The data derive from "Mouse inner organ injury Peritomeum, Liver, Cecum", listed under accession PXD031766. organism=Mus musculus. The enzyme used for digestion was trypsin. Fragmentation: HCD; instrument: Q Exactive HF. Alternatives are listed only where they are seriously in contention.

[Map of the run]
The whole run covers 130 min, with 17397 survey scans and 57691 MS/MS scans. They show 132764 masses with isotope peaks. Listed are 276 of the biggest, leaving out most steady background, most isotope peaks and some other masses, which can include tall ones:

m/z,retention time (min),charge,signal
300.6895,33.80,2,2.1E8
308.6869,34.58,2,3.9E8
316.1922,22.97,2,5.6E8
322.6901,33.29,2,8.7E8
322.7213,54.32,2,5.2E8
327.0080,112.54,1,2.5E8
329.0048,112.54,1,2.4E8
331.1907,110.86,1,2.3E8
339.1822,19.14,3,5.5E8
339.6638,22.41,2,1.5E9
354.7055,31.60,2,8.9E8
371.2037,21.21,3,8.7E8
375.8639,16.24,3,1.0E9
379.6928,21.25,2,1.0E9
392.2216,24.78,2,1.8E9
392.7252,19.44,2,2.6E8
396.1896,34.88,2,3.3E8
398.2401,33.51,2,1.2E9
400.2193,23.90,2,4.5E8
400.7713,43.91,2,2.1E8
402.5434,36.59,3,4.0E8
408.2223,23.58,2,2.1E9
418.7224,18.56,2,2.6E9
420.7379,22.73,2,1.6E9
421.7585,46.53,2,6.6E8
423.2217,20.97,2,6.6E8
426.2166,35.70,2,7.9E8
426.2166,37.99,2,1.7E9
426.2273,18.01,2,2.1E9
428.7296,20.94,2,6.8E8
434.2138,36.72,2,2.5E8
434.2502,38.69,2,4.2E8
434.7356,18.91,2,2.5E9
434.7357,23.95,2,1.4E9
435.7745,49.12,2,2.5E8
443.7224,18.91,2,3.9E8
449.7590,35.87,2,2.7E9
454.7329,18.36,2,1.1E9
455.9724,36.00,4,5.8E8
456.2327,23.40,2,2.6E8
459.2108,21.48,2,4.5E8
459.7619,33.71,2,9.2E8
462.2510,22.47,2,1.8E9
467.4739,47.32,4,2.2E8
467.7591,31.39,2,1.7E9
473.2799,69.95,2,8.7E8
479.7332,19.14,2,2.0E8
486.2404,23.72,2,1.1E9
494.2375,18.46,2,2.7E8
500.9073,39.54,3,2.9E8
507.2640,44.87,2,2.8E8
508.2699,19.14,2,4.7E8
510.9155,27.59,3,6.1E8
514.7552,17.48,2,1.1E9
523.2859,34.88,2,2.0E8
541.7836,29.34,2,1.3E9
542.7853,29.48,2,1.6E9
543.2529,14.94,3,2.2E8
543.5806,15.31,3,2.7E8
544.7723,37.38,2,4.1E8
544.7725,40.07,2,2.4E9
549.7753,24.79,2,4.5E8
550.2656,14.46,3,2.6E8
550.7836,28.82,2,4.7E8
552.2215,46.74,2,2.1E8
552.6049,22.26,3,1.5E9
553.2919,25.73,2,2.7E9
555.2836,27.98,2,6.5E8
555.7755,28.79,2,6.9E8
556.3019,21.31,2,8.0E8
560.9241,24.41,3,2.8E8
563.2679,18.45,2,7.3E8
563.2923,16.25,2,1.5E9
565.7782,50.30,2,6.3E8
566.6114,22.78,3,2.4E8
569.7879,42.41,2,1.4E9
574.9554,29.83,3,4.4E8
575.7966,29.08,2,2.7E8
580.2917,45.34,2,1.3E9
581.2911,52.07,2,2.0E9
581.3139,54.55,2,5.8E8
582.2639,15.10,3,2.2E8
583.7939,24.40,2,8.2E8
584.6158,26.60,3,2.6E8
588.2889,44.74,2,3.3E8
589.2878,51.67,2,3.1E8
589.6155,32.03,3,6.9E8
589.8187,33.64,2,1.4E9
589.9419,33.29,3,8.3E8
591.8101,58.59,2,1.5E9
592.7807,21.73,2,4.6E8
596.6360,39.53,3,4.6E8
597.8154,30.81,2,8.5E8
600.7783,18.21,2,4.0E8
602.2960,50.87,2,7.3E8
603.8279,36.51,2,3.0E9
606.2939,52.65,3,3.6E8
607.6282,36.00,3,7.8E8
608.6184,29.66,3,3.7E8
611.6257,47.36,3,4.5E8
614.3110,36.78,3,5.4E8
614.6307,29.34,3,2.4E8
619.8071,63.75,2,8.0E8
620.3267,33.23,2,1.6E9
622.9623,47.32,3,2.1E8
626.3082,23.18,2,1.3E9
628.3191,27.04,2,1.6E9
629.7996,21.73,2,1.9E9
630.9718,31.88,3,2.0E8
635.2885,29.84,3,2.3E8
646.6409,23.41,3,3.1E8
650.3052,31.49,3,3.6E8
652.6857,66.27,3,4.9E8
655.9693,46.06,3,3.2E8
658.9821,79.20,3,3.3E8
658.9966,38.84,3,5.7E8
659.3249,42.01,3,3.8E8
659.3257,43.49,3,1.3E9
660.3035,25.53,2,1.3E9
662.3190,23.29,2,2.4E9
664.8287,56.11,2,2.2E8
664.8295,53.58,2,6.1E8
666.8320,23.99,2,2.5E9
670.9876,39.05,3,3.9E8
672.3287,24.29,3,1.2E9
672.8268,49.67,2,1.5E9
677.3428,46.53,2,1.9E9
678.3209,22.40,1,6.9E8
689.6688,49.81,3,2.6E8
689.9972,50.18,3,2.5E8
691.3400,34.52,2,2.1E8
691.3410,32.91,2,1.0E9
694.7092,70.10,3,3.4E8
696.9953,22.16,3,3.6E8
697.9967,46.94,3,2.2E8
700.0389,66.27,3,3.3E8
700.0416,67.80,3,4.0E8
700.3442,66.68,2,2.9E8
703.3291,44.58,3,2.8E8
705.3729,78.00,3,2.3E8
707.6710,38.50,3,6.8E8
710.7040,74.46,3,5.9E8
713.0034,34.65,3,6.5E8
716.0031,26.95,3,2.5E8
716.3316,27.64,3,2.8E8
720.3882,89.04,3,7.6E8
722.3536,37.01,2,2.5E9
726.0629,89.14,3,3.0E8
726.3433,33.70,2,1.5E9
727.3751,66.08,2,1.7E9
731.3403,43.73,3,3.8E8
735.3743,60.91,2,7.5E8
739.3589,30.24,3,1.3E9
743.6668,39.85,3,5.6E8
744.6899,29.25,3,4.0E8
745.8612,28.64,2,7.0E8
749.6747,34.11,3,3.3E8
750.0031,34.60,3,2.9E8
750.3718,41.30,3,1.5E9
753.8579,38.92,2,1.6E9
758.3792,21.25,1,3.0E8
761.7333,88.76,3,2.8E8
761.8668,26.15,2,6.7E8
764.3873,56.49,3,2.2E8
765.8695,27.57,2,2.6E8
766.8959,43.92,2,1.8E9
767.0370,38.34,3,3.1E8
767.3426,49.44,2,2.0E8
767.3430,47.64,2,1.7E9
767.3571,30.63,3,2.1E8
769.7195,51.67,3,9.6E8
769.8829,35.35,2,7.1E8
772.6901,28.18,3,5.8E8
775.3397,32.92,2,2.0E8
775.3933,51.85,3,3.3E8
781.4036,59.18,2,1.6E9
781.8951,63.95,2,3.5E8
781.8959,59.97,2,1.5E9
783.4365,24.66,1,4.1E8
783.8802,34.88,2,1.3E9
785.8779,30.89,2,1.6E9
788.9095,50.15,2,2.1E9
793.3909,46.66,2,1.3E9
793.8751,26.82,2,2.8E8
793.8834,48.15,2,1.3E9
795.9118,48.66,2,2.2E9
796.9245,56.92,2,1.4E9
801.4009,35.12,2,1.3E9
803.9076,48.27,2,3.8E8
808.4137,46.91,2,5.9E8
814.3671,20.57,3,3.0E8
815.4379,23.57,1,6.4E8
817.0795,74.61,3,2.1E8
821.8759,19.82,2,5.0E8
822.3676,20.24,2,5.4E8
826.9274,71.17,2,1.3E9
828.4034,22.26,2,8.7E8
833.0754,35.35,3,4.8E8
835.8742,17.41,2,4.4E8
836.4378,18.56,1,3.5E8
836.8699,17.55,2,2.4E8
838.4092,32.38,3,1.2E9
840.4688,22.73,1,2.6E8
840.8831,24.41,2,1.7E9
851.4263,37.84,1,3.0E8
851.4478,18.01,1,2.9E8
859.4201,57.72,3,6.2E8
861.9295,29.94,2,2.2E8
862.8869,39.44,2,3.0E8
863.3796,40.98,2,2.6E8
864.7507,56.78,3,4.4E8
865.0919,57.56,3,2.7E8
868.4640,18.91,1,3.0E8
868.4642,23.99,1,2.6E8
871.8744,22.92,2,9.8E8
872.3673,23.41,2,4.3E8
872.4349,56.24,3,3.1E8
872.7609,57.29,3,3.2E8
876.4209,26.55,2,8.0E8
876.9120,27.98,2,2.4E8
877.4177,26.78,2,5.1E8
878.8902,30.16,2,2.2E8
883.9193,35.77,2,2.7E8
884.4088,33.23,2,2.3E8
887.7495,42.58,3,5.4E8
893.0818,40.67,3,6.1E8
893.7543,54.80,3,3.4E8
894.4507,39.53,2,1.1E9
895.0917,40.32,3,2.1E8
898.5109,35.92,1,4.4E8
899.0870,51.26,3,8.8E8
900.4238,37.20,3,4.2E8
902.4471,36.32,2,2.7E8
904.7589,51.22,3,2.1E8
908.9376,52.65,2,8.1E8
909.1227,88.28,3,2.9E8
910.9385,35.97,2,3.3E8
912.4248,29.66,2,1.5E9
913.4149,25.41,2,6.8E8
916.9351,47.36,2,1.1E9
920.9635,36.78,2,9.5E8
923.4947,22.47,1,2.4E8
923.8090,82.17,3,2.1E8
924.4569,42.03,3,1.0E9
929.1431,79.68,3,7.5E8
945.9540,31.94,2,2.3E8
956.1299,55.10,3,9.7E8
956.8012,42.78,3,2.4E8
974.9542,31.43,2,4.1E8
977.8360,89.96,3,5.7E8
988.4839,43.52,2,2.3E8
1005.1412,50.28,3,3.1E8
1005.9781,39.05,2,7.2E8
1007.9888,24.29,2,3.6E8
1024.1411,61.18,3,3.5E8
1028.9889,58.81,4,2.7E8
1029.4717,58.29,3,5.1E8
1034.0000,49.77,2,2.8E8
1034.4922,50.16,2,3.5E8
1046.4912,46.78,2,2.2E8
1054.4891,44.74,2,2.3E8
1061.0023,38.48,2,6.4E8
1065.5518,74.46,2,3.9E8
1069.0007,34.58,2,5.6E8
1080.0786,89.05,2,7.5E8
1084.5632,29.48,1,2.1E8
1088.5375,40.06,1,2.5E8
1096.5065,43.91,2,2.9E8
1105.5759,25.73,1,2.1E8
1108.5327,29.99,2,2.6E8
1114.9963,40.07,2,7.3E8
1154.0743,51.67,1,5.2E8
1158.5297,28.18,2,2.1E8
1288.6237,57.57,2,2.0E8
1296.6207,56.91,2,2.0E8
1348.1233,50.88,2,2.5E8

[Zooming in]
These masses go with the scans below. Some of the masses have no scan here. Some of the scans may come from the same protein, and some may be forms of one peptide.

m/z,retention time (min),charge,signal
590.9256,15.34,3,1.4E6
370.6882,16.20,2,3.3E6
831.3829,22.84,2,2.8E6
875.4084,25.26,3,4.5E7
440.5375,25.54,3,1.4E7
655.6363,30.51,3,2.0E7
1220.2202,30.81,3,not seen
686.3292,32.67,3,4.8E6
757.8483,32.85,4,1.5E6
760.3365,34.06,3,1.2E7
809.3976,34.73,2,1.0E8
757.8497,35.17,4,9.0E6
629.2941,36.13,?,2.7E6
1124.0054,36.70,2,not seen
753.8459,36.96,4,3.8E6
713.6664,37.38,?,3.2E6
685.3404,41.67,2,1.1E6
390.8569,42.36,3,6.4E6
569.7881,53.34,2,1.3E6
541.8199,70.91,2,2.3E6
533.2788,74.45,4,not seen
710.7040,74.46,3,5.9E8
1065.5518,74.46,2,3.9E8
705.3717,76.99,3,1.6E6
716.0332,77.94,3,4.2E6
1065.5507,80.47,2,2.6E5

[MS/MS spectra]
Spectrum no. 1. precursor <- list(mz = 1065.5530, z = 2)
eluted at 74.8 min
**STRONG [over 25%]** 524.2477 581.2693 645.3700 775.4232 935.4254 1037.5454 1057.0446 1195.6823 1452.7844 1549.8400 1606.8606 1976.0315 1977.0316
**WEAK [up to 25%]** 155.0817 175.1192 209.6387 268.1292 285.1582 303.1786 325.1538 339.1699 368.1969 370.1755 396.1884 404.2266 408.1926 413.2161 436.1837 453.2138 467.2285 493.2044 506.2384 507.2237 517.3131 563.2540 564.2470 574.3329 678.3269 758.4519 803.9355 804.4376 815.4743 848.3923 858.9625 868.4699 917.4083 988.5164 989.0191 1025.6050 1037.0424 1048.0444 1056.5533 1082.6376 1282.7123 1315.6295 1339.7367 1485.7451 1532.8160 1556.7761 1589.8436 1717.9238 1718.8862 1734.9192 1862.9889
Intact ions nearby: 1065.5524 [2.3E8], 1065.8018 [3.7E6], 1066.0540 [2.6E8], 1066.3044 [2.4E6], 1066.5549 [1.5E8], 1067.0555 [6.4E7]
Proposed peptides: {"GPP[Oxidation]GAQGPP[Oxidation]GSP[Oxidation]GPLGIAGLTGAR": "fairly confident, 90%"}
Fragment ions:
b2: 155.0817
y1: 175.1192
b3: 268.1292
y3: 303.1786
b4: 325.1538
int. PP[Oxidation]GA: 339.1699
a5: 368.1969
int. P[Oxidation]GAQ: 370.1755
b5: 396.1884
y4: 404.2266
int. PP[Oxidation]GAQ: 467.2285
b6-H2O: 506.2384
b6-NH3: 507.2237
y5: 517.3131
b6: 524.2477
b7-H2O: 563.2540
b7-NH3: 564.2470
y6: 574.3329
b7: 581.2693
y7: 645.3700
b8: 678.3269
y8: 758.4519
y17^2: 775.4232
y18^2: 803.9355
y18^2+i: 804.4376
y9: 815.4743
b10: 848.3923
y19-H2O^2: 858.9625
b11-H2O: 917.4083
b11: 935.4254
y22^2: 988.5164
y22^2+i: 989.0191
y11: 1025.6050
y23^2: 1037.0424
y23^2+i: 1037.5454
precursor-H2O^2: 1056.5533
precursor-NH3^2: 1057.0446
y12: 1082.6376
y13: 1195.6823
y14: 1282.7123
b15: 1315.6295
y15: 1339.7367
y16: 1452.7844
b17: 1485.7451
y17-NH3: 1532.8160
y17: 1549.8400
b18: 1556.7761
y18-NH3: 1589.8436
y18: 1606.8606
y19: 1734.9192
y21: 1862.9889
y22: 1976.0315
y22+i: 1977.0316

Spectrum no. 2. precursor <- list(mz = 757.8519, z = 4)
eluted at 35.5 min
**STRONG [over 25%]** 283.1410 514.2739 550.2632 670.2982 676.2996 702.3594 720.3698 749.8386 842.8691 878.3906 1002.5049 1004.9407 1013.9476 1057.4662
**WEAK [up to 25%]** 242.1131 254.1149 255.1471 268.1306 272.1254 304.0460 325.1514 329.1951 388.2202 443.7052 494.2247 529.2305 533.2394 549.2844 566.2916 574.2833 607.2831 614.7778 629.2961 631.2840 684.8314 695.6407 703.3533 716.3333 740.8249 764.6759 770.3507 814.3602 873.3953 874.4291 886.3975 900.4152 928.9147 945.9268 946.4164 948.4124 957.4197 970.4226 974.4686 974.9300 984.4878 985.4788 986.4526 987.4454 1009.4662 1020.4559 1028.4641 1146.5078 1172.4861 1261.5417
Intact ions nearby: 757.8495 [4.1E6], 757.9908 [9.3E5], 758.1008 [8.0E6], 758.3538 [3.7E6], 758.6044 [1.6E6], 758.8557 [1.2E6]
Proposed peptides: {"GPP[Oxidation]GPQGLPGQP[Oxidation]GTAGEP[Oxidation]GRDGNP[Oxidation]GSDGQPGR": "leaning, 70%"}
Fragment ions:
int. QP[Oxidation]: 242.1131
int. P[Oxidation]GT-H2O: 254.1149
b3: 268.1306
int. P[Oxidation]GT: 272.1254
int. GPQ: 283.1410
b4: 325.1514
y3: 329.1951
y9^2: 443.7052
y5: 514.2739
y11^2: 529.2305
b6-NH3: 533.2394
b6: 550.2632
int. P[Oxidation]GPQGL: 566.2916
b7: 607.2831
y6: 629.2961
y21^3: 676.2996
b8-H2O: 702.3594
b8-NH3: 703.3533
y7: 716.3333
b8: 720.3698
y15-H2O^2: 740.8249
y15^2: 749.8386
y24^3: 770.3507
y16^2: 814.3602
y17^2: 842.8691
b10: 874.4291
y18^2: 878.3906
y9: 886.3975
y19^2: 928.9147
y20-H2O^2: 948.4124
y20^2: 957.4197
b11-H2O: 984.4878
b11-NH3: 985.4788
b21^2: 986.4526
b11: 1002.5049
y21-H2O^2: 1004.9407
y21^2: 1013.9476
y11: 1057.4662
y24-NH3^2: 1146.5078
y12: 1172.4861

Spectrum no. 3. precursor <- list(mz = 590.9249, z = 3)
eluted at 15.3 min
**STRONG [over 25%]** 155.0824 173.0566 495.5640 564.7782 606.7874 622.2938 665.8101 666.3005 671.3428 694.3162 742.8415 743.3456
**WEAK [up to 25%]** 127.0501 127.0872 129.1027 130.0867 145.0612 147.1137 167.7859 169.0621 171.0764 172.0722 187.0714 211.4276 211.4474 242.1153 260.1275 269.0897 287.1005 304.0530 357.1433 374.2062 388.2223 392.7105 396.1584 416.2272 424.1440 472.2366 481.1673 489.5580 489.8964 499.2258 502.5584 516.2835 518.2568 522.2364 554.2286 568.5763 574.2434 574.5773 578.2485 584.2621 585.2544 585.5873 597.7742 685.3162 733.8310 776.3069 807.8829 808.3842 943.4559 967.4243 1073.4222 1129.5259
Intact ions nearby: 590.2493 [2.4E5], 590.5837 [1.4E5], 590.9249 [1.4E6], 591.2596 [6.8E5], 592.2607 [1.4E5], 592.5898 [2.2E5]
Proposed peptides: {"DGNPGSDGQPGRDGSP[Oxidation]GGK": "leaning, 70%"}
Fragment ions:
int. PG-CO: 127.0872
y1-H2O: 129.1027
y1-NH3: 130.0867
a2: 145.0612
y1: 147.1137
int. PG: 155.0824
int. P[Oxidation]G: 171.0764
int. GN: 172.0722
b2: 173.0566
int. PGS: 242.1153
b3-H2O: 269.0897
b3: 287.1005
int. PGSD: 357.1433
y4: 374.2062
b5-NH3: 424.1440
y10^2: 472.2366
y16^3: 495.5640
y6: 518.2568
y12^2: 564.7782
precursor-NH3^3: 585.2544
precursor-NH3^3+i: 585.5873
y13^2: 622.2938
y14^2: 665.8101
y15-H2O^2: 685.3162
y15^2: 694.3162
y16-H2O^2: 733.8310
y16^2: 742.8415
y16^2+i: 743.3456
y10: 943.4559

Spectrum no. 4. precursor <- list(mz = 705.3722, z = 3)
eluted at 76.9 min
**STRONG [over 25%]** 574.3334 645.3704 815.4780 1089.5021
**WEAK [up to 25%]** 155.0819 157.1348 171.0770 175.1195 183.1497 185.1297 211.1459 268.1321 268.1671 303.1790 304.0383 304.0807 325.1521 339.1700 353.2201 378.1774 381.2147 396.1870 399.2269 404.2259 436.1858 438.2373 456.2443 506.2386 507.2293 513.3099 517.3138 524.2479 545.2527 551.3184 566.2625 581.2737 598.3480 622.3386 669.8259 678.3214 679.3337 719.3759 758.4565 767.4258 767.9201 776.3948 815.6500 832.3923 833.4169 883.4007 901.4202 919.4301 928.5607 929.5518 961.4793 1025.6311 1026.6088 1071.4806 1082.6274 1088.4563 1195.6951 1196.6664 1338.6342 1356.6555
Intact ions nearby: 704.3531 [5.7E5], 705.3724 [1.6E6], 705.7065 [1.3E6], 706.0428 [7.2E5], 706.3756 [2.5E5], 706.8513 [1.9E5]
Against scan 1, this peptide measures about 16.00 Da lighter. Recurring here: scan 1's y4, y5, y6, y7, y8, y9, y12 and y13. Shifted by that mass, divided by the ion's charge: that scan's b10 to 832.3923, b11 to 919.4301, y17^2 to 767.4258.
Proposed peptides: {"GPP[Oxidation]GAQGPPGSP[Oxidation]GPLGIAGLTGAR": "leaning, 70%", "GP[Oxidation]PGAQGPPGSP[Oxidation]GPLGIAGLTGAR": "doubtful, 5%"}
The doubt is over which residue is modified.
Fragment ions under the best match:
b2: 155.0819
int. IA-CO: 157.1348
int. P[Oxidation]G: 171.0770
y1: 175.1195
int. PL-CO: 183.1497
int. IA: 185.1297
int. PL: 211.1459
b3: 268.1321
int. GPL: 268.1671
y3: 303.1790
b4: 325.1521
int. PP[Oxidation]GA: 339.1700
b5-H2O: 378.1774
int. P[Oxidation]GPL: 381.2147
b5: 396.1870
y4: 404.2259
int. P[Oxidation]GPLG: 438.2373
b6-H2O: 506.2386
y11^2: 513.3099
y5: 517.3138
b6: 524.2479
int. P[Oxidation]GPLGI: 551.3184
y6: 574.3334
b7: 581.2737
y13^2: 598.3480
y7: 645.3704
b8: 678.3214
y8: 758.4565
y17^2: 767.4258
y9: 815.4780
b10: 832.3923
b11-H2O: 901.4202
b11: 919.4301
y10: 928.5607
b13-H2O: 1071.4806
y12: 1082.6274
b13: 1089.5021
y13: 1195.6951
b16-H2O: 1338.6342
b16: 1356.6555

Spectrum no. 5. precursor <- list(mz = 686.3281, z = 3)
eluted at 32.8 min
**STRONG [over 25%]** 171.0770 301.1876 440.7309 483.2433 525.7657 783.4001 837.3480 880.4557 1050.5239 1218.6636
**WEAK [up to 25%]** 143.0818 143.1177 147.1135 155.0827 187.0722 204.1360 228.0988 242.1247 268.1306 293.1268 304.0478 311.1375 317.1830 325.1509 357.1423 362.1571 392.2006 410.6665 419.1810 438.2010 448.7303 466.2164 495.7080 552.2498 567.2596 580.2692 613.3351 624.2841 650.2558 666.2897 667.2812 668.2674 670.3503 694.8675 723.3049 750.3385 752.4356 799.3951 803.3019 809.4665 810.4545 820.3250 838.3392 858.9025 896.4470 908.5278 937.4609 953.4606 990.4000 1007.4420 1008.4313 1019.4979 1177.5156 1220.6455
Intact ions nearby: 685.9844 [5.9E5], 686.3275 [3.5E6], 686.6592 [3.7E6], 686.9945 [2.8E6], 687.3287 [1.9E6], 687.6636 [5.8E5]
Proposed peptides: {"GLP[Oxidation]GPP[Oxidation]GNNGNP[Oxidation]GPP[Oxidation]GPSGAPGK": "doubtful, 35%"}
Fragment ions:
a2: 143.1177
y1: 147.1135
y2: 204.1360
int. P[Oxidation]GP: 268.1306
y3: 301.1876
int. GPP[Oxidation]G: 325.1509
y9^2: 392.2006
int. P[Oxidation]GPP[Oxidation]G: 438.2010
y10^2: 440.7309
y12^2: 525.7657
y7: 613.3351
y8: 670.3503
y9: 783.4001
y19^2: 858.9025
y10: 880.4557
b11: 1007.4420
y12: 1050.5239
b13: 1177.5156

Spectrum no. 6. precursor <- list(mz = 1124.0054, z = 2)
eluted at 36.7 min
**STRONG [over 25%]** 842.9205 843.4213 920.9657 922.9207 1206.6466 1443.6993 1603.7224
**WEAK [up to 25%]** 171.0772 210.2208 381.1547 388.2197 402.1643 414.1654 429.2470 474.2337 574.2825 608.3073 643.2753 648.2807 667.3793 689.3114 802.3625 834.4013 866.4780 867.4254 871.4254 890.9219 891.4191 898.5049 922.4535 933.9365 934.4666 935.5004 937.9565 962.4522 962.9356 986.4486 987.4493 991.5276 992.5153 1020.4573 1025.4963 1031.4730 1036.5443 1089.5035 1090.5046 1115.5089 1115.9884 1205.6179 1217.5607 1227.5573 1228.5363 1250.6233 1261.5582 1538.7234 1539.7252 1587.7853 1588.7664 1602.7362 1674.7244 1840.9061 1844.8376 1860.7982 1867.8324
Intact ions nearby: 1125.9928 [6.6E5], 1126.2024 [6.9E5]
Proposed peptides: {"GEHGPP[Oxidation]GPAGFP[Oxidation]GAP[Oxidation]GQNGEP[Oxidation]GAK": "doubtful, 35%"}
Fragment ions:
b4: 381.1547
y4: 388.2197
y6: 574.2825
b7: 648.2807
y20^2: 933.9365
y21^2: 962.4522
y10: 986.4486
b11: 1020.4573
precursor-NH3^2: 1115.5089
y13: 1227.5573
b14: 1261.5582

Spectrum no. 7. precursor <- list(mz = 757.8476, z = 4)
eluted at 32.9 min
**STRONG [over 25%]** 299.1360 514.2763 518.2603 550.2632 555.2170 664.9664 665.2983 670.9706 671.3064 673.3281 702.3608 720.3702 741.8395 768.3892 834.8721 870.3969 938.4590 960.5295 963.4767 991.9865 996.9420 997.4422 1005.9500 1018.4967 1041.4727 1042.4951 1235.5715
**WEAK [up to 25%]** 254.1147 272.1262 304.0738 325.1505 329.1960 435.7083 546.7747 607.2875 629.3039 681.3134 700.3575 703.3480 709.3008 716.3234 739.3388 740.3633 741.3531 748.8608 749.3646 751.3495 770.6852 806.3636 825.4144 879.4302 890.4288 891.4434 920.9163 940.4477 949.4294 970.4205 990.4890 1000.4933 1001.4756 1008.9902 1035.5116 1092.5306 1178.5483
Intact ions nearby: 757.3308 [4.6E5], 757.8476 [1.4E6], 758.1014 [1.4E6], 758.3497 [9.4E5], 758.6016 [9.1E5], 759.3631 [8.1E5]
Proposed peptides: {"GPP[Oxidation]GPQGLP[Oxidation]GQP[Oxidation]GTAGEP[Oxidation]GRDGNPGSDGQPGR": "leaning, 65%"}
Fragment ions:
int. P[Oxidation]GT-H2O: 254.1147
int. P[Oxidation]GT: 272.1262
int. P[Oxidation]GQ: 299.1360
b4: 325.1505
y3: 329.1960
y9^2: 435.7083
y5: 514.2763
b6: 550.2632
b7: 607.2875
y6: 629.3039
y21^3: 670.9706
y21^3+i: 671.3064
b8-H2O: 702.3608
b8-NH3: 703.3480
y7: 716.3234
b8: 720.3702
y15^2: 741.8395
y16^2: 806.3636
y17^2: 834.8721
y9: 870.3969
b10: 890.4288
y19^2: 920.9163
y20^2: 949.4294
y21-H2O^2: 996.9420
y21-NH3^2: 997.4422
b11-H2O: 1000.4933
b11-NH3: 1001.4756
y21^2: 1005.9500
b11: 1018.4967
y11: 1041.4727

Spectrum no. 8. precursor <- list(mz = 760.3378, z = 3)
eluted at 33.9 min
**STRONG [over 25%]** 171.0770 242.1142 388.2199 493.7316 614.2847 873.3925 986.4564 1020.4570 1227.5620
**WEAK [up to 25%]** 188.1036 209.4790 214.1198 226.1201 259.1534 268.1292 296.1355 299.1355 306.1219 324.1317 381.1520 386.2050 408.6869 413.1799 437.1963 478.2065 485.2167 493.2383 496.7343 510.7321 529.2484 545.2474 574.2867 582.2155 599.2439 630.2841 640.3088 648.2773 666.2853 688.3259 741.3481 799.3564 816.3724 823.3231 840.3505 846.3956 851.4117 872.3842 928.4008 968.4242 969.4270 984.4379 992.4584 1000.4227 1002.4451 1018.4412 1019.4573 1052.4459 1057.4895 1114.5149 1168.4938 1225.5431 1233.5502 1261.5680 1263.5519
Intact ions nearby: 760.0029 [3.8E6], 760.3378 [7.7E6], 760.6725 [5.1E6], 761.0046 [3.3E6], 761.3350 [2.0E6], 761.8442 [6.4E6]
Proposed peptides: no peptide assigned

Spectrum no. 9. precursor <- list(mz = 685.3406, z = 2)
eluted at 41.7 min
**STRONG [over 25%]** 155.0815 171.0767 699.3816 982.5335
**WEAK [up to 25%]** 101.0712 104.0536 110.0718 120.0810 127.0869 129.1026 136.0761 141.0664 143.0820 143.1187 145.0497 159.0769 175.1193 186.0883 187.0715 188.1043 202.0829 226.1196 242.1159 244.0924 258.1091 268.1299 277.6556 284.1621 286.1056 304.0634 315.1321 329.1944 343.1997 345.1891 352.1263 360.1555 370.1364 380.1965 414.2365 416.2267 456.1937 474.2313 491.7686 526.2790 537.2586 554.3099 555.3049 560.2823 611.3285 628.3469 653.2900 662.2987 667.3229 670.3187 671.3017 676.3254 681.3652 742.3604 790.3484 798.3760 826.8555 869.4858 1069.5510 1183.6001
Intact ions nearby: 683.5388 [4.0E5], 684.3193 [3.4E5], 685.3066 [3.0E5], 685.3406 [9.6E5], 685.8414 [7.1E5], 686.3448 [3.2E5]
Proposed peptides: {"GEGGSP[Oxidation]GLP[Oxidation]GIAGP[Oxidation]R": "leaning, 75%"}
Fragment ions:
int. P[Oxidation]G-CO: 143.0820
a2: 159.0769
int. P[Oxidation]G: 171.0767
y1: 175.1193
b2: 187.0715
int. GGS: 202.0829
int. AGP[Oxidation]: 242.1159
b3: 244.0924
int. GSP[Oxidation]: 258.1091
int. P[Oxidation]GL: 284.1621
int. GGSP[Oxidation]: 315.1321
y3: 345.1891
b5-H2O: 370.1364
y4: 416.2267
y10^2: 491.7686
y11-H2O^2: 526.2790
b8-H2O: 653.2900
b8: 671.3017
y7: 699.3816
y9: 869.4858
y10: 982.5335
y13: 1183.6001

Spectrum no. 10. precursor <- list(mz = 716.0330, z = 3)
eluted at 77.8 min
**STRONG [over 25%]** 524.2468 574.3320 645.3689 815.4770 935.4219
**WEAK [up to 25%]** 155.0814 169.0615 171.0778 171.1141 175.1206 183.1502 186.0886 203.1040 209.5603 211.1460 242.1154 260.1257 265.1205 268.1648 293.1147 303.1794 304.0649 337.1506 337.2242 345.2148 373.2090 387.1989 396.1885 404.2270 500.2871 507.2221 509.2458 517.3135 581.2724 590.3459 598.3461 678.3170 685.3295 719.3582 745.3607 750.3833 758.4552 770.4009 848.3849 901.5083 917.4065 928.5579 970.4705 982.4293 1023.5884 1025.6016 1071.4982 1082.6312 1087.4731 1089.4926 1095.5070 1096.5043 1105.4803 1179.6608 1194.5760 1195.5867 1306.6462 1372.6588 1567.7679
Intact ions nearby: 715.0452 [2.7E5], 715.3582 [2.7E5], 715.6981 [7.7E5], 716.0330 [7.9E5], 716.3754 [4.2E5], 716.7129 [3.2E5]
Relative to scan 1, this peptide measures about 15.99 Da heavier. Shared peaks include scan 1's y1, y3, y4, y5, y6, y7, y8 and y9.
Proposed peptides: {"GPP[Oxidation]GAQGPP[Oxidation]GSP[Oxidation]GP[Oxidation]LGIAGLTGAR": "tentative, 60%", "GPP[Oxidation]GAQGP[Oxidation]P[Oxidation]GSP[Oxidation]GPLGIAGLTGAR": "doubtful, 5%"}
The doubt is over which residue is modified.
Fragment ions under the best match:
b2: 155.0814
int. P[Oxidation]G: 171.0778
int. LG: 171.1141
y1: 175.1206
int. QG: 186.0886
int. P[Oxidation]GA: 242.1154
y3: 303.1794
y4-NH3: 387.1989
b5: 396.1885
y4: 404.2270
y5-NH3: 500.2871
b6-NH3: 507.2221
y5: 517.3135
b6: 524.2468
y6: 574.3320
b7: 581.2724
y7: 645.3689
b8: 678.3170
y8: 758.4552
y9: 815.4770
b10: 848.3849
b11-H2O: 917.4065
y10: 928.5579
b11: 935.4219
y11-H2O: 1023.5884
b13-H2O: 1087.4731
b13: 1105.4803

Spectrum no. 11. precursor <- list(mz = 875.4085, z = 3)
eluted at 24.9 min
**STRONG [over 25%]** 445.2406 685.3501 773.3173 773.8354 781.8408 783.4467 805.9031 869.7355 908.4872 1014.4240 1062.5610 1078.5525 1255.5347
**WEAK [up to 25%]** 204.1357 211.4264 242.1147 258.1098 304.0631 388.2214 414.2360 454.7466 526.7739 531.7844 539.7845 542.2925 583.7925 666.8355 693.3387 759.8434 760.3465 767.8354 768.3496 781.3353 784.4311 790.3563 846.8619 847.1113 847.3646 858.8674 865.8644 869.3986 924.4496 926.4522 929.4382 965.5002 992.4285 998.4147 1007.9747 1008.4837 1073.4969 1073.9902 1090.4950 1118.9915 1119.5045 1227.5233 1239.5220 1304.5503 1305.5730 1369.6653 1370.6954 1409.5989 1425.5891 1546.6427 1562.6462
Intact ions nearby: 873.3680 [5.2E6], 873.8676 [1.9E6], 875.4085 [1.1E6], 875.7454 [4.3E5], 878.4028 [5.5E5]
Proposed peptides: {"GDRGENGSP[Oxidation]GAP[Oxidation]GAP[Oxidation]GHPGPP[Oxidation]GPVGPSGK": "doubtful, 20%", "GDRGENGSP[Oxidation]GAP[Oxidation]GAPGHP[Oxidation]GPP[Oxidation]GPVGPSGK": "doubtful, 15%"}
The doubt is over which residue is modified.
Fragment ions under the best match:
y2: 204.1357
int. P[Oxidation]GA: 242.1147
b5^2: 258.1098
y4: 388.2214
y5: 445.2406
y10^2: 454.7466
y12^2: 531.7844
y15^2: 685.3501
b8: 773.3173
b17^2: 781.8408
y18^2: 805.9031
b19^2: 858.8674
precursor-H2O^3: 869.3986
precursor-NH3^3: 869.7355
y10: 908.4872
y21^2: 926.4522
y11: 965.5002
b22^2: 992.4285
b11: 1014.4240
y12: 1062.5610
b24^2: 1090.4950
b25^2: 1118.9915
b14: 1255.5347
y15: 1369.6653
b16: 1425.5891
b17: 1562.6462

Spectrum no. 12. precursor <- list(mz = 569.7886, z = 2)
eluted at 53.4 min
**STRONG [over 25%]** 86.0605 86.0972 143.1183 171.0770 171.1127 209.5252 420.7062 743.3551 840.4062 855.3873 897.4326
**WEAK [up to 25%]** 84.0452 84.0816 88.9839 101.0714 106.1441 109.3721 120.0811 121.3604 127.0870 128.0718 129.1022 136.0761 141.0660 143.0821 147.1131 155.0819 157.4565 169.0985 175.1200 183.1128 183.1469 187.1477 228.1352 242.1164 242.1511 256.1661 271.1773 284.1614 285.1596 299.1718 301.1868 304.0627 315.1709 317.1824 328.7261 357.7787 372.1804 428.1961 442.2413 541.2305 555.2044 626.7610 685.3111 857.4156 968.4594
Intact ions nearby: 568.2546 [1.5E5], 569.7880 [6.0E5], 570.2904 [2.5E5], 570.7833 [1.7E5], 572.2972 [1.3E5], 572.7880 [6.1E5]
Proposed peptides: {"GLAGPP[Oxidation]GMP[Oxidation]GPR": "tentative, 60%", "GLAGPPGM[Oxidation]P[Oxidation]GPR": "doubtful, 10%"}
The doubt is over which residue is modified.
Fragment ions under the best match:
L/I immonium: 86.0972
int. GP-CO: 127.0870
int. P[Oxidation]G-CO: 143.0821
a2: 143.1183
int. GP: 155.0819
int. P[Oxidation]G: 171.0770
b2: 171.1127
y1: 175.1200
b3: 242.1511
a4: 271.1773
b4: 299.1718
y7^2: 372.1804
y8^2: 420.7062
y4: 442.2413
y7: 743.3551
y8: 840.4062
y9: 897.4326
y10: 968.4594

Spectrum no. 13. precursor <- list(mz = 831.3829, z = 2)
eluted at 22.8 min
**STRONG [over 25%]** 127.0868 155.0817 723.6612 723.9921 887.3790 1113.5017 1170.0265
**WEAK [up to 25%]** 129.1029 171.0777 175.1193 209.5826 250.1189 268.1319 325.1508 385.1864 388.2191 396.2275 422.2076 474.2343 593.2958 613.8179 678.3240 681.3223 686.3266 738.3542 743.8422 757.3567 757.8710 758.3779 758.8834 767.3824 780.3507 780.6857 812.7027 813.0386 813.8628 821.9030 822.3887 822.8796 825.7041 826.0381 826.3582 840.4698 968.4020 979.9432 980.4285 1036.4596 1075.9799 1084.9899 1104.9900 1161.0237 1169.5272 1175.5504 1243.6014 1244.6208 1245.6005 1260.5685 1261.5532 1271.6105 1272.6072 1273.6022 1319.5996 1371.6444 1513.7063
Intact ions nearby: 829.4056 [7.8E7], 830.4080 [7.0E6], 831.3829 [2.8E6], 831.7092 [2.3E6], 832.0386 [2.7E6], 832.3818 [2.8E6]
Proposed peptides: {"GERGSP[Oxidation]GGP[Oxidation]GTAGFP[Oxidation]GGR": "doubtful, 35%"}
Fragment ions:
y1: 175.1193
y4-NH3: 385.1864
y16^2: 738.3542
precursor-H2O^2: 822.3887
precursor-NH3^2: 822.8796
b11-NH3: 968.4020
b13: 1113.5017
y13: 1175.5504
b14: 1260.5685
y15: 1319.5996

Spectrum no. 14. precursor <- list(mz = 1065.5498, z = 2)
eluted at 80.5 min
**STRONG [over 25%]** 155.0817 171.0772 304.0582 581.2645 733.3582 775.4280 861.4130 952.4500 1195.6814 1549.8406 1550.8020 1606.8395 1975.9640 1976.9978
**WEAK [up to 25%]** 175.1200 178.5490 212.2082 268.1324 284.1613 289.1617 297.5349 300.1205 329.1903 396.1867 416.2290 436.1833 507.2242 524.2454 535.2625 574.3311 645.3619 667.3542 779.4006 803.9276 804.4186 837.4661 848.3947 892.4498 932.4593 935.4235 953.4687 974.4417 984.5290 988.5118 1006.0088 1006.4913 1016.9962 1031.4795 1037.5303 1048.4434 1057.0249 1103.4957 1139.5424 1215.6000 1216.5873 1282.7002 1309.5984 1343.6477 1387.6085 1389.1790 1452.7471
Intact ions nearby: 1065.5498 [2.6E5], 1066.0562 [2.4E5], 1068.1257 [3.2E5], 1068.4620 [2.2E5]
Proposed peptides: {"GPP[Oxidation]GAQGPP[Oxidation]GSP[Oxidation]GPLGIAGLTGAR": "doubtful, 35%"}
Fragment ions:
b2: 155.0817
int. P[Oxidation]G: 171.0772
y1: 175.1200
b3: 268.1324
b5: 396.1867
b6-NH3: 507.2242
b6: 524.2454
y6: 574.3311
b7: 581.2645
y7: 645.3619
y17^2: 775.4280
y18^2: 803.9276
b10: 848.3947
b11: 935.4235
y22^2: 988.5118
precursor-NH3^2: 1057.0249
y13: 1195.6814
y14: 1282.7002
y17: 1549.8406
y18: 1606.8395

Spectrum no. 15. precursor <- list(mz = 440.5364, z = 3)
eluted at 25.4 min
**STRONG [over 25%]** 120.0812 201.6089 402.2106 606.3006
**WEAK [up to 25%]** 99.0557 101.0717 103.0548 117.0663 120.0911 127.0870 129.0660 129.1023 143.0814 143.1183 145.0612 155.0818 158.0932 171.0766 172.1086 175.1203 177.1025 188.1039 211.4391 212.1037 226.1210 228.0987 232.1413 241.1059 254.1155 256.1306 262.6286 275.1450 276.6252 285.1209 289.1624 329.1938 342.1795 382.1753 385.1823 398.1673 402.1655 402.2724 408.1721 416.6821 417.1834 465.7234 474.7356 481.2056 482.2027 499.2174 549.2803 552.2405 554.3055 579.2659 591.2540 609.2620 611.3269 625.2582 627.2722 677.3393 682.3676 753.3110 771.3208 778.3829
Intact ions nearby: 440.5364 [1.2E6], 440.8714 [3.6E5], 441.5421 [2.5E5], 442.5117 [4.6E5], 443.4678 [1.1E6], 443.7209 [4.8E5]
Proposed peptides: {"GSP[Oxidation]GGP[Oxidation]GTAGFP[Oxidation]GGR": "leaning, 70%"}
Fragment ions:
int. AG-CO: 101.0717
a2: 117.0663
F immonium: 120.0812
int. AG: 129.0660
int. P[Oxidation]G-CO: 143.0814
b2: 145.0612
y1-NH3: 158.0932
int. P[Oxidation]G: 171.0766
y1: 175.1203
y4^2: 201.6089
int. P[Oxidation]GG: 228.0987
y2: 232.1413
y5^2: 275.1450
int. GGP[Oxidation]G: 285.1209
y3: 289.1624
y4-NH3: 385.1823
int. P[Oxidation]GGP[Oxidation]G: 398.1673
y4: 402.2106
y10-H2O^2: 465.7234
y10^2: 474.7356
int. P[Oxidation]GGP[Oxidation]GT: 499.2174
y5: 549.2803
y13-H2O^2: 579.2659
y6: 606.3006
b8-H2O: 625.2582
y7: 677.3393
b10-H2O: 753.3110
y8: 778.3829

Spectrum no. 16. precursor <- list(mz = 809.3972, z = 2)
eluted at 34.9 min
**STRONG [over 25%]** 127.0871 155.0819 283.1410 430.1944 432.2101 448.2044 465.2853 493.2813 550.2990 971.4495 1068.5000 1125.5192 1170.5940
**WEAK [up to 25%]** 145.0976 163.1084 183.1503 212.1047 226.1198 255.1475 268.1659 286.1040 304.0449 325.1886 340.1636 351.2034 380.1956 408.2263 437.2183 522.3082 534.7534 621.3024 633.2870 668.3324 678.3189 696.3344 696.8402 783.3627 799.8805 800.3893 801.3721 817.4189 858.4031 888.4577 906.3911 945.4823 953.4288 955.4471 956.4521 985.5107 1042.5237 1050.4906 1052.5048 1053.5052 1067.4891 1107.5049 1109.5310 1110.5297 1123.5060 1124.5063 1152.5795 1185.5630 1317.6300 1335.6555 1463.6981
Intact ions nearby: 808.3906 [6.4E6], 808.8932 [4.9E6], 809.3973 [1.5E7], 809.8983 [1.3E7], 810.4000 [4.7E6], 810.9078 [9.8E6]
Proposed peptides: {"GPAGPIGPP[Oxidation]GP[Oxidation]AGQP[Oxidation]GDK": "tentative, 55%"}
Fragment ions:
a2: 127.0871
b2: 155.0819
b3: 226.1198
a4: 255.1475
int. GPI: 268.1659
b4: 283.1410
int. P[Oxidation]GD: 286.1040
int. GPIG: 325.1886
b5: 380.1956
y4: 432.2101
a6: 465.2853
b6: 493.2813
a7: 522.3082
y11^2: 534.7534
b7: 550.2990
y14^2: 668.3324
y15^2: 696.8402
y8-H2O: 783.3627
precursor-H2O^2: 800.3893
y8: 801.3721
b10: 817.4189
y9: 858.4031
y10-H2O: 953.4288
y10: 971.4495
y11-H2O: 1050.4906
y11: 1068.5000
y12-H2O: 1107.5049
y12: 1125.5192
y14-H2O: 1317.6300
y14: 1335.6555
y16: 1463.6981

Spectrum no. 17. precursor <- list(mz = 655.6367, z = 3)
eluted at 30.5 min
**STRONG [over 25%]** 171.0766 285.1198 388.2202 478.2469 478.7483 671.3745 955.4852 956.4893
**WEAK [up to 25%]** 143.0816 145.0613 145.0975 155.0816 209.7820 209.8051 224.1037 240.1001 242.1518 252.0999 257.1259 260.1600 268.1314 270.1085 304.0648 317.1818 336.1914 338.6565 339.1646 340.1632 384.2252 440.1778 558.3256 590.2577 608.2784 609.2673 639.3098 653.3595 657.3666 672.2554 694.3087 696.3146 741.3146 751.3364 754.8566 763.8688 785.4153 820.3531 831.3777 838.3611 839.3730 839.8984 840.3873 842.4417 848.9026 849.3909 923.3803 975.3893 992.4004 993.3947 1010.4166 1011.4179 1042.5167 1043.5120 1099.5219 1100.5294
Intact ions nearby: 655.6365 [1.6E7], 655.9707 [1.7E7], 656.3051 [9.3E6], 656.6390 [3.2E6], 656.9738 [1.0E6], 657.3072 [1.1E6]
Proposed peptides: {"DGPP[Oxidation]GPAGNSGSP[Oxidation]GNP[Oxidation]GIAGP[Oxidation]K": "leaning, 75%"}
Fragment ions:
int. P[Oxidation]G-CO: 143.0816
a2: 145.0613
int. GP: 155.0816
int. P[Oxidation]G: 171.0766
y2-H2O: 242.1518
b3-H2O: 252.0999
y2: 260.1600
int. GPP[Oxidation]: 268.1314
b3: 270.1085
int. P[Oxidation]GN: 285.1198
y3: 317.1818
y7^2: 336.1914
int. P[Oxidation]GPA: 339.1646
int. PAGN: 340.1632
y4: 388.2202
b5: 440.1778
y10^2: 478.2469
y10^2+i: 478.7483
y6: 558.3256
b7-H2O: 590.2577
y7: 671.3745
y17-NH3^2: 754.8566
y8: 785.4153
y9: 842.4417
b11: 923.3803
y10: 955.4852
y10+i: 956.4893
b12-H2O: 992.4004
b12-NH3: 993.3947
b12: 1010.4166
b12+i: 1011.4179
y11: 1042.5167

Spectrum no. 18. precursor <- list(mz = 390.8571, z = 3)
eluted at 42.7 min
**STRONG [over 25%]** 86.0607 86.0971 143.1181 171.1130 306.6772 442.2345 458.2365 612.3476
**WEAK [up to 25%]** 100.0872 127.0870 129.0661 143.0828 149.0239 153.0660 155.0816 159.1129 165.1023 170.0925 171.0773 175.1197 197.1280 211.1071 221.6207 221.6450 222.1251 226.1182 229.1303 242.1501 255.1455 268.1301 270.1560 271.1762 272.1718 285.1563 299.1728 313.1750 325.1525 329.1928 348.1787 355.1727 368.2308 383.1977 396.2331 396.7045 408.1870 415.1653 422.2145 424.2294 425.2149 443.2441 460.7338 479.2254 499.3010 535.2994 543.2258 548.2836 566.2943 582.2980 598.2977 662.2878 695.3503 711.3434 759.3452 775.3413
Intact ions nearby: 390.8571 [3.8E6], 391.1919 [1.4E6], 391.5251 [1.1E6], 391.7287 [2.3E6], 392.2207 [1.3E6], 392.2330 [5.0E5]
Proposed peptides: {"GLAGP[Oxidation]P[Oxidation]GM[Oxidation]P[Oxidation]GPR": "leaning, 70%"}
Fragment ions:
L/I immonium: 86.0971
a2: 143.1181
y3^2: 165.1023
b2: 171.1130
y1: 175.1197
y4^2: 221.6207
y4^2+i: 222.1251
b3: 242.1501
y2-NH3: 255.1455
int. P[Oxidation]GP: 268.1301
a4: 271.1762
y2: 272.1718
b4: 299.1728
y3: 329.1928
int. M[Oxidation]P[Oxidation]GP: 415.1653
y4-H2O: 424.2294
y4-NH3: 425.2149
y4: 442.2345
b7: 582.2980
y7-CH4SO: 695.3503
y7: 759.3452

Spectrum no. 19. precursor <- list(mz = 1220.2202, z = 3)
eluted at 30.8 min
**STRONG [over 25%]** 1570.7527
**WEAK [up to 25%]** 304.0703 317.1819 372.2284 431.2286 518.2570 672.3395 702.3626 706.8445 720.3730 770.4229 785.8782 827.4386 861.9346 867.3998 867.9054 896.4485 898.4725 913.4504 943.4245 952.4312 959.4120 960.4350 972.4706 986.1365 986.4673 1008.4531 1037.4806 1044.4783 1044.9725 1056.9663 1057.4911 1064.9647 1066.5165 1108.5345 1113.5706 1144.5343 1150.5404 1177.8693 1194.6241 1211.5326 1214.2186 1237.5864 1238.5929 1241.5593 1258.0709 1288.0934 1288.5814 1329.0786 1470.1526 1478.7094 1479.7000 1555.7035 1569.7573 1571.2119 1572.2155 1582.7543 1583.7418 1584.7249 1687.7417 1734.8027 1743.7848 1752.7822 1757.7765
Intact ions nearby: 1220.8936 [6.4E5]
Proposed peptides: {"GPP[Oxidation]GPQGLPGQP[Oxidation]GTAGEP[Oxidation]GRDGNP[Oxidation]GSDGQP[Oxidation]GRDGSP[Oxidation]GGK": "doubtful, 25%"}
Fragment ions:
y6: 518.2570
b8-H2O: 702.3626
b8: 720.3730
b21^2: 986.4673
y21^2: 1008.4531
y22^2: 1064.9647
y12: 1144.5343
precursor-H2O^3: 1214.2186
y13-H2O: 1241.5593
b27^2: 1258.0709
y28^2: 1329.0786
y31^2: 1470.1526
b33^2: 1571.2119
y18: 1687.7417
y37-H2O^2: 1743.7848
y37^2: 1752.7822

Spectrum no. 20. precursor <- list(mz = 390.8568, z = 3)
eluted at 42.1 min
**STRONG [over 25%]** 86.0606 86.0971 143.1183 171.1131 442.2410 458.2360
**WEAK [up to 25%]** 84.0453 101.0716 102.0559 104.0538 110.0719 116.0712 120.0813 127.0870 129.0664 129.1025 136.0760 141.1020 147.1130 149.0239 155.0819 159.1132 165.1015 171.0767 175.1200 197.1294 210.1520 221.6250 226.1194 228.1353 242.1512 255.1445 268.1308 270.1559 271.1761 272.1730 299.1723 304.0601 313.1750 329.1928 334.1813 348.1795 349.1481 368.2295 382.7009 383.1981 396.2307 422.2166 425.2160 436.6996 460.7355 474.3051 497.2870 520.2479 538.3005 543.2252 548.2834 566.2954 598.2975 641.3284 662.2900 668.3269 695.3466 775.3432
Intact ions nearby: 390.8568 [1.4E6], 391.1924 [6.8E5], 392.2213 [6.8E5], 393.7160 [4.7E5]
Proposed peptides: unassigned

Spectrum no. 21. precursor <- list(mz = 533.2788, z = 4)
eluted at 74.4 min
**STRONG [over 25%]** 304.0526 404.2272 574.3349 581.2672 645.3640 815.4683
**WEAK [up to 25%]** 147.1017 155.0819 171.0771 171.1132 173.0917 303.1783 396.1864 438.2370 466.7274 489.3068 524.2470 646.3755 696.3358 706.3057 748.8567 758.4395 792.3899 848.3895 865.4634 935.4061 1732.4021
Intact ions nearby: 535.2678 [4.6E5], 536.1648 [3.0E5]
Same neutral mass as scan 1, at another charge and at about the same time. Recurring here: that scan's b10, b11, y3, y4, y6, y7, y8 and y9.
Proposed peptides: {"GPP[Oxidation]GAQGPP[Oxidation]GSP[Oxidation]GPLGIAGLTGAR": "tentative, 60%"}
Fragment ions:
b2: 155.0819
int. P[Oxidation]G: 171.0771
int. LG: 171.1132
y3: 303.1783
b5: 396.1864
y4: 404.2272
int. P[Oxidation]GPLG: 438.2370
b6: 524.2470
y6: 574.3349
b7: 581.2672
y7: 645.3640
y8: 758.4395
y9: 815.4683
b10: 848.3895
b11: 935.4061

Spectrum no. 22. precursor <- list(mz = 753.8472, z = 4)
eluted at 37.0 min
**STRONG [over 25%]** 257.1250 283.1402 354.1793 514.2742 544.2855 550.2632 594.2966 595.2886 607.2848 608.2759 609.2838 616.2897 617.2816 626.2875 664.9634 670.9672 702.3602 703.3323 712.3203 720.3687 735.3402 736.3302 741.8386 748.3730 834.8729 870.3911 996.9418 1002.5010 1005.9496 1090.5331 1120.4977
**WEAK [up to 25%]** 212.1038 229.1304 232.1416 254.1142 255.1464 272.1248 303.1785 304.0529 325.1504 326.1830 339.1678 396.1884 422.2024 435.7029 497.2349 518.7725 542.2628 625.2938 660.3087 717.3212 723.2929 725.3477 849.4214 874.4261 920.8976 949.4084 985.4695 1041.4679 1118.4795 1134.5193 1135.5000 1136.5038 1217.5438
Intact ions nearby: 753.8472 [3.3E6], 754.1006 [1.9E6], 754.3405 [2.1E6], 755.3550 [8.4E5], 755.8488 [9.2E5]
Proposed peptides: {"GPP[Oxidation]GPQGLPGQP[Oxidation]GTAGEP[Oxidation]GRDGNPGSDGQPGR": "leaning, 65%"}
Fragment ions:
int. NP: 212.1038
y4^2: 229.1304
y2: 232.1416
int. P[Oxidation]GT-H2O: 254.1142
int. P[Oxidation]GT: 272.1248
int. GPQ: 283.1402
b4: 325.1504
int. P[Oxidation]GPQ: 396.1884
b5: 422.2024
y9^2: 435.7029
y5: 514.2742
b6: 550.2632
b7: 607.2848
y21^3: 670.9672
b8-H2O: 702.3602
b8-NH3: 703.3323
b8: 720.3687
y15^2: 741.8386
y17^2: 834.8729
y9: 870.3911
b10: 874.4261
y19^2: 920.8976
y20^2: 949.4084
b11-NH3: 985.4695
y21-H2O^2: 996.9418
b11: 1002.5010
y21^2: 1005.9496
y11: 1041.4679

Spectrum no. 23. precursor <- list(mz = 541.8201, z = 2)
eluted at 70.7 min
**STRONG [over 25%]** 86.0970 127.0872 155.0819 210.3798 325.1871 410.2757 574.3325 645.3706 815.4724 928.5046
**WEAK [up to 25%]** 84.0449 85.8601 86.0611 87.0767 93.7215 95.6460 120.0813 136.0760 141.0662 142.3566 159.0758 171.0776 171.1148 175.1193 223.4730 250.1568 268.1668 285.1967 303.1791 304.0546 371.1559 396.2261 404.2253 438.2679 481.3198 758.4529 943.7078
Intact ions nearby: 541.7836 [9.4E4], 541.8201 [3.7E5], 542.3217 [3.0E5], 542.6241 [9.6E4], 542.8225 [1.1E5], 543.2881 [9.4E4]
Relative to scan 1, the neutral mass is about 1047.47 Da lighter. Recurring here: that scan's b2, y1, y3, y4, y6, y7, y8 and y9. Shifted by that mass: that scan's b15 to 268.1668 (b3 here), b17 to 438.2679 (b5 here).
Proposed peptides: {"GPLGIAGLTGAR": "confident, 99%"}
Fragment ions:
L/I immonium: 86.0970
a2: 127.0872
int. TG-H2O: 141.0662
b2: 155.0819
int. TG: 159.0758
int. LG: 171.1148
y1: 175.1193
b3-H2O: 250.1568
b3: 268.1668
y3: 303.1791
b4: 325.1871
y4: 404.2253
a5: 410.2757
b5: 438.2679
y6: 574.3325
y7: 645.3706
y8: 758.4529
y9: 815.4724

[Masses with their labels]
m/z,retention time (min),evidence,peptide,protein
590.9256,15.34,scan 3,DGNPGSDGQPGRDGSP[Oxidation]GGK (uncertain),"Col3a1, if the peptide is right"
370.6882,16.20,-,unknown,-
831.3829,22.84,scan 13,GERGSP[Oxidation]GGP[Oxidation]GTAGFP[Oxidation]GGR (only a guess),"Col3a1, if the peptide is right"
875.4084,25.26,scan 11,GDRGENGSP[Oxidation]GAP[Oxidation]GAP[Oxidation]GHPGPP[Oxidation]GPVGPSGK (only a guess),"Col3a1, if the peptide is right"
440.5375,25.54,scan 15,GSP[Oxidation]GGP[Oxidation]GTAGFP[Oxidation]GGR (uncertain),"Col3a1, if the peptide is right"
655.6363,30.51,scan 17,DGPP[Oxidation]GPAGNSGSP[Oxidation]GNP[Oxidation]GIAGP[Oxidation]K (uncertain),"Col3a1, if the peptide is right"
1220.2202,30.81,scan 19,GPP[Oxidation]GPQGLPGQP[Oxidation]GTAGEP[Oxidation]GRDGNP[Oxidation]GSDGQP[Oxidation]GRDGSP[Oxidation]GGK (only a guess),"Col3a1, if the peptide is right"
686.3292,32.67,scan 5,GLP[Oxidation]GPP[Oxidation]GNNGNP[Oxidation]GPP[Oxidation]GPSGAPGK (only a guess),"Col3a1, if the peptide is right"
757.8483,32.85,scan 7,GPP[Oxidation]GPQGLP[Oxidation]GQP[Oxidation]GTAGEP[Oxidation]GRDGNPGSDGQPGR (uncertain),"Col3a1, if the peptide is right"
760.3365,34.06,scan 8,unknown,-
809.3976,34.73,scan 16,GPAGPIGPP[Oxidation]GP[Oxidation]AGQP[Oxidation]GDK (uncertain),"Col3a1, if the peptide is right"
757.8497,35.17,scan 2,GPP[Oxidation]GPQGLPGQP[Oxidation]GTAGEP[Oxidation]GRDGNP[Oxidation]GSDGQPGR (uncertain),"Col3a1, if the peptide is right"
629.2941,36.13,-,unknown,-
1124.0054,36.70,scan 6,GEHGPP[Oxidation]GPAGFP[Oxidation]GAP[Oxidation]GQNGEP[Oxidation]GAK (only a guess),"Col3a1, if the peptide is right"
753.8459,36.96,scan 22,GPP[Oxidation]GPQGLPGQP[Oxidation]GTAGEP[Oxidation]GRDGNPGSDGQPGR (uncertain),"Col3a1, if the peptide is right"
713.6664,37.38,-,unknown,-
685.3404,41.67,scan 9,GEGGSP[Oxidation]GLP[Oxidation]GIAGP[Oxidation]R (uncertain),"Col3a1, if the peptide is right"
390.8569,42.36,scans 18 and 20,GLAGP[Oxidation]P[Oxidation]GM[Oxidation]P[Oxidation]GPR (uncertain),"Col3a1, if the peptide is right"
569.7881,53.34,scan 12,GLAGPP[Oxidation]GMP[Oxidation]GPR (uncertain),"Col3a1, if the peptide is right"
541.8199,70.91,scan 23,GPLGIAGLTGAR,Col3a1
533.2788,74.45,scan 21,GPP[Oxidation]GAQGPP[Oxidation]GSP[Oxidation]GPLGIAGLTGAR (uncertain),"Col3a1, if the peptide is right"
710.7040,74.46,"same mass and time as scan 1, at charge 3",GPP[Oxidation]GAQGPP[Oxidation]GSP[Oxidation]GPLGIAGLTGAR,Col3a1
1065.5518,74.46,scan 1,GPP[Oxidation]GAQGPP[Oxidation]GSP[Oxidation]GPLGIAGLTGAR,Col3a1
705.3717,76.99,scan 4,GPP[Oxidation]GAQGPPGSP[Oxidation]GPLGIAGLTGAR (uncertain),"Col3a1, if the peptide is right"
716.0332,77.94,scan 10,GPP[Oxidation]GAQGPP[Oxidation]GSP[Oxidation]GP[Oxidation]LGIAGLTGAR (uncertain),"Col3a1, if the peptide is right"
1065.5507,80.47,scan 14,GPP[Oxidation]GAQGPP[Oxidation]GSP[Oxidation]GPLGIAGLTGAR (only a guess),"Col3a1, if the peptide is right"

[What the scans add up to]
- Scans 1 and 23: 2 peptides of Collagen alpha-1(III) chain (Col3a1, P08121). These scans cover residues 932-955 of its 1464 residues. Scans 2, 3, 4, 5, 6, 7, 9, 10, 11, 12, 13, 14, 15, 16, 17, 18, 19, 21 and 22 may belong here too.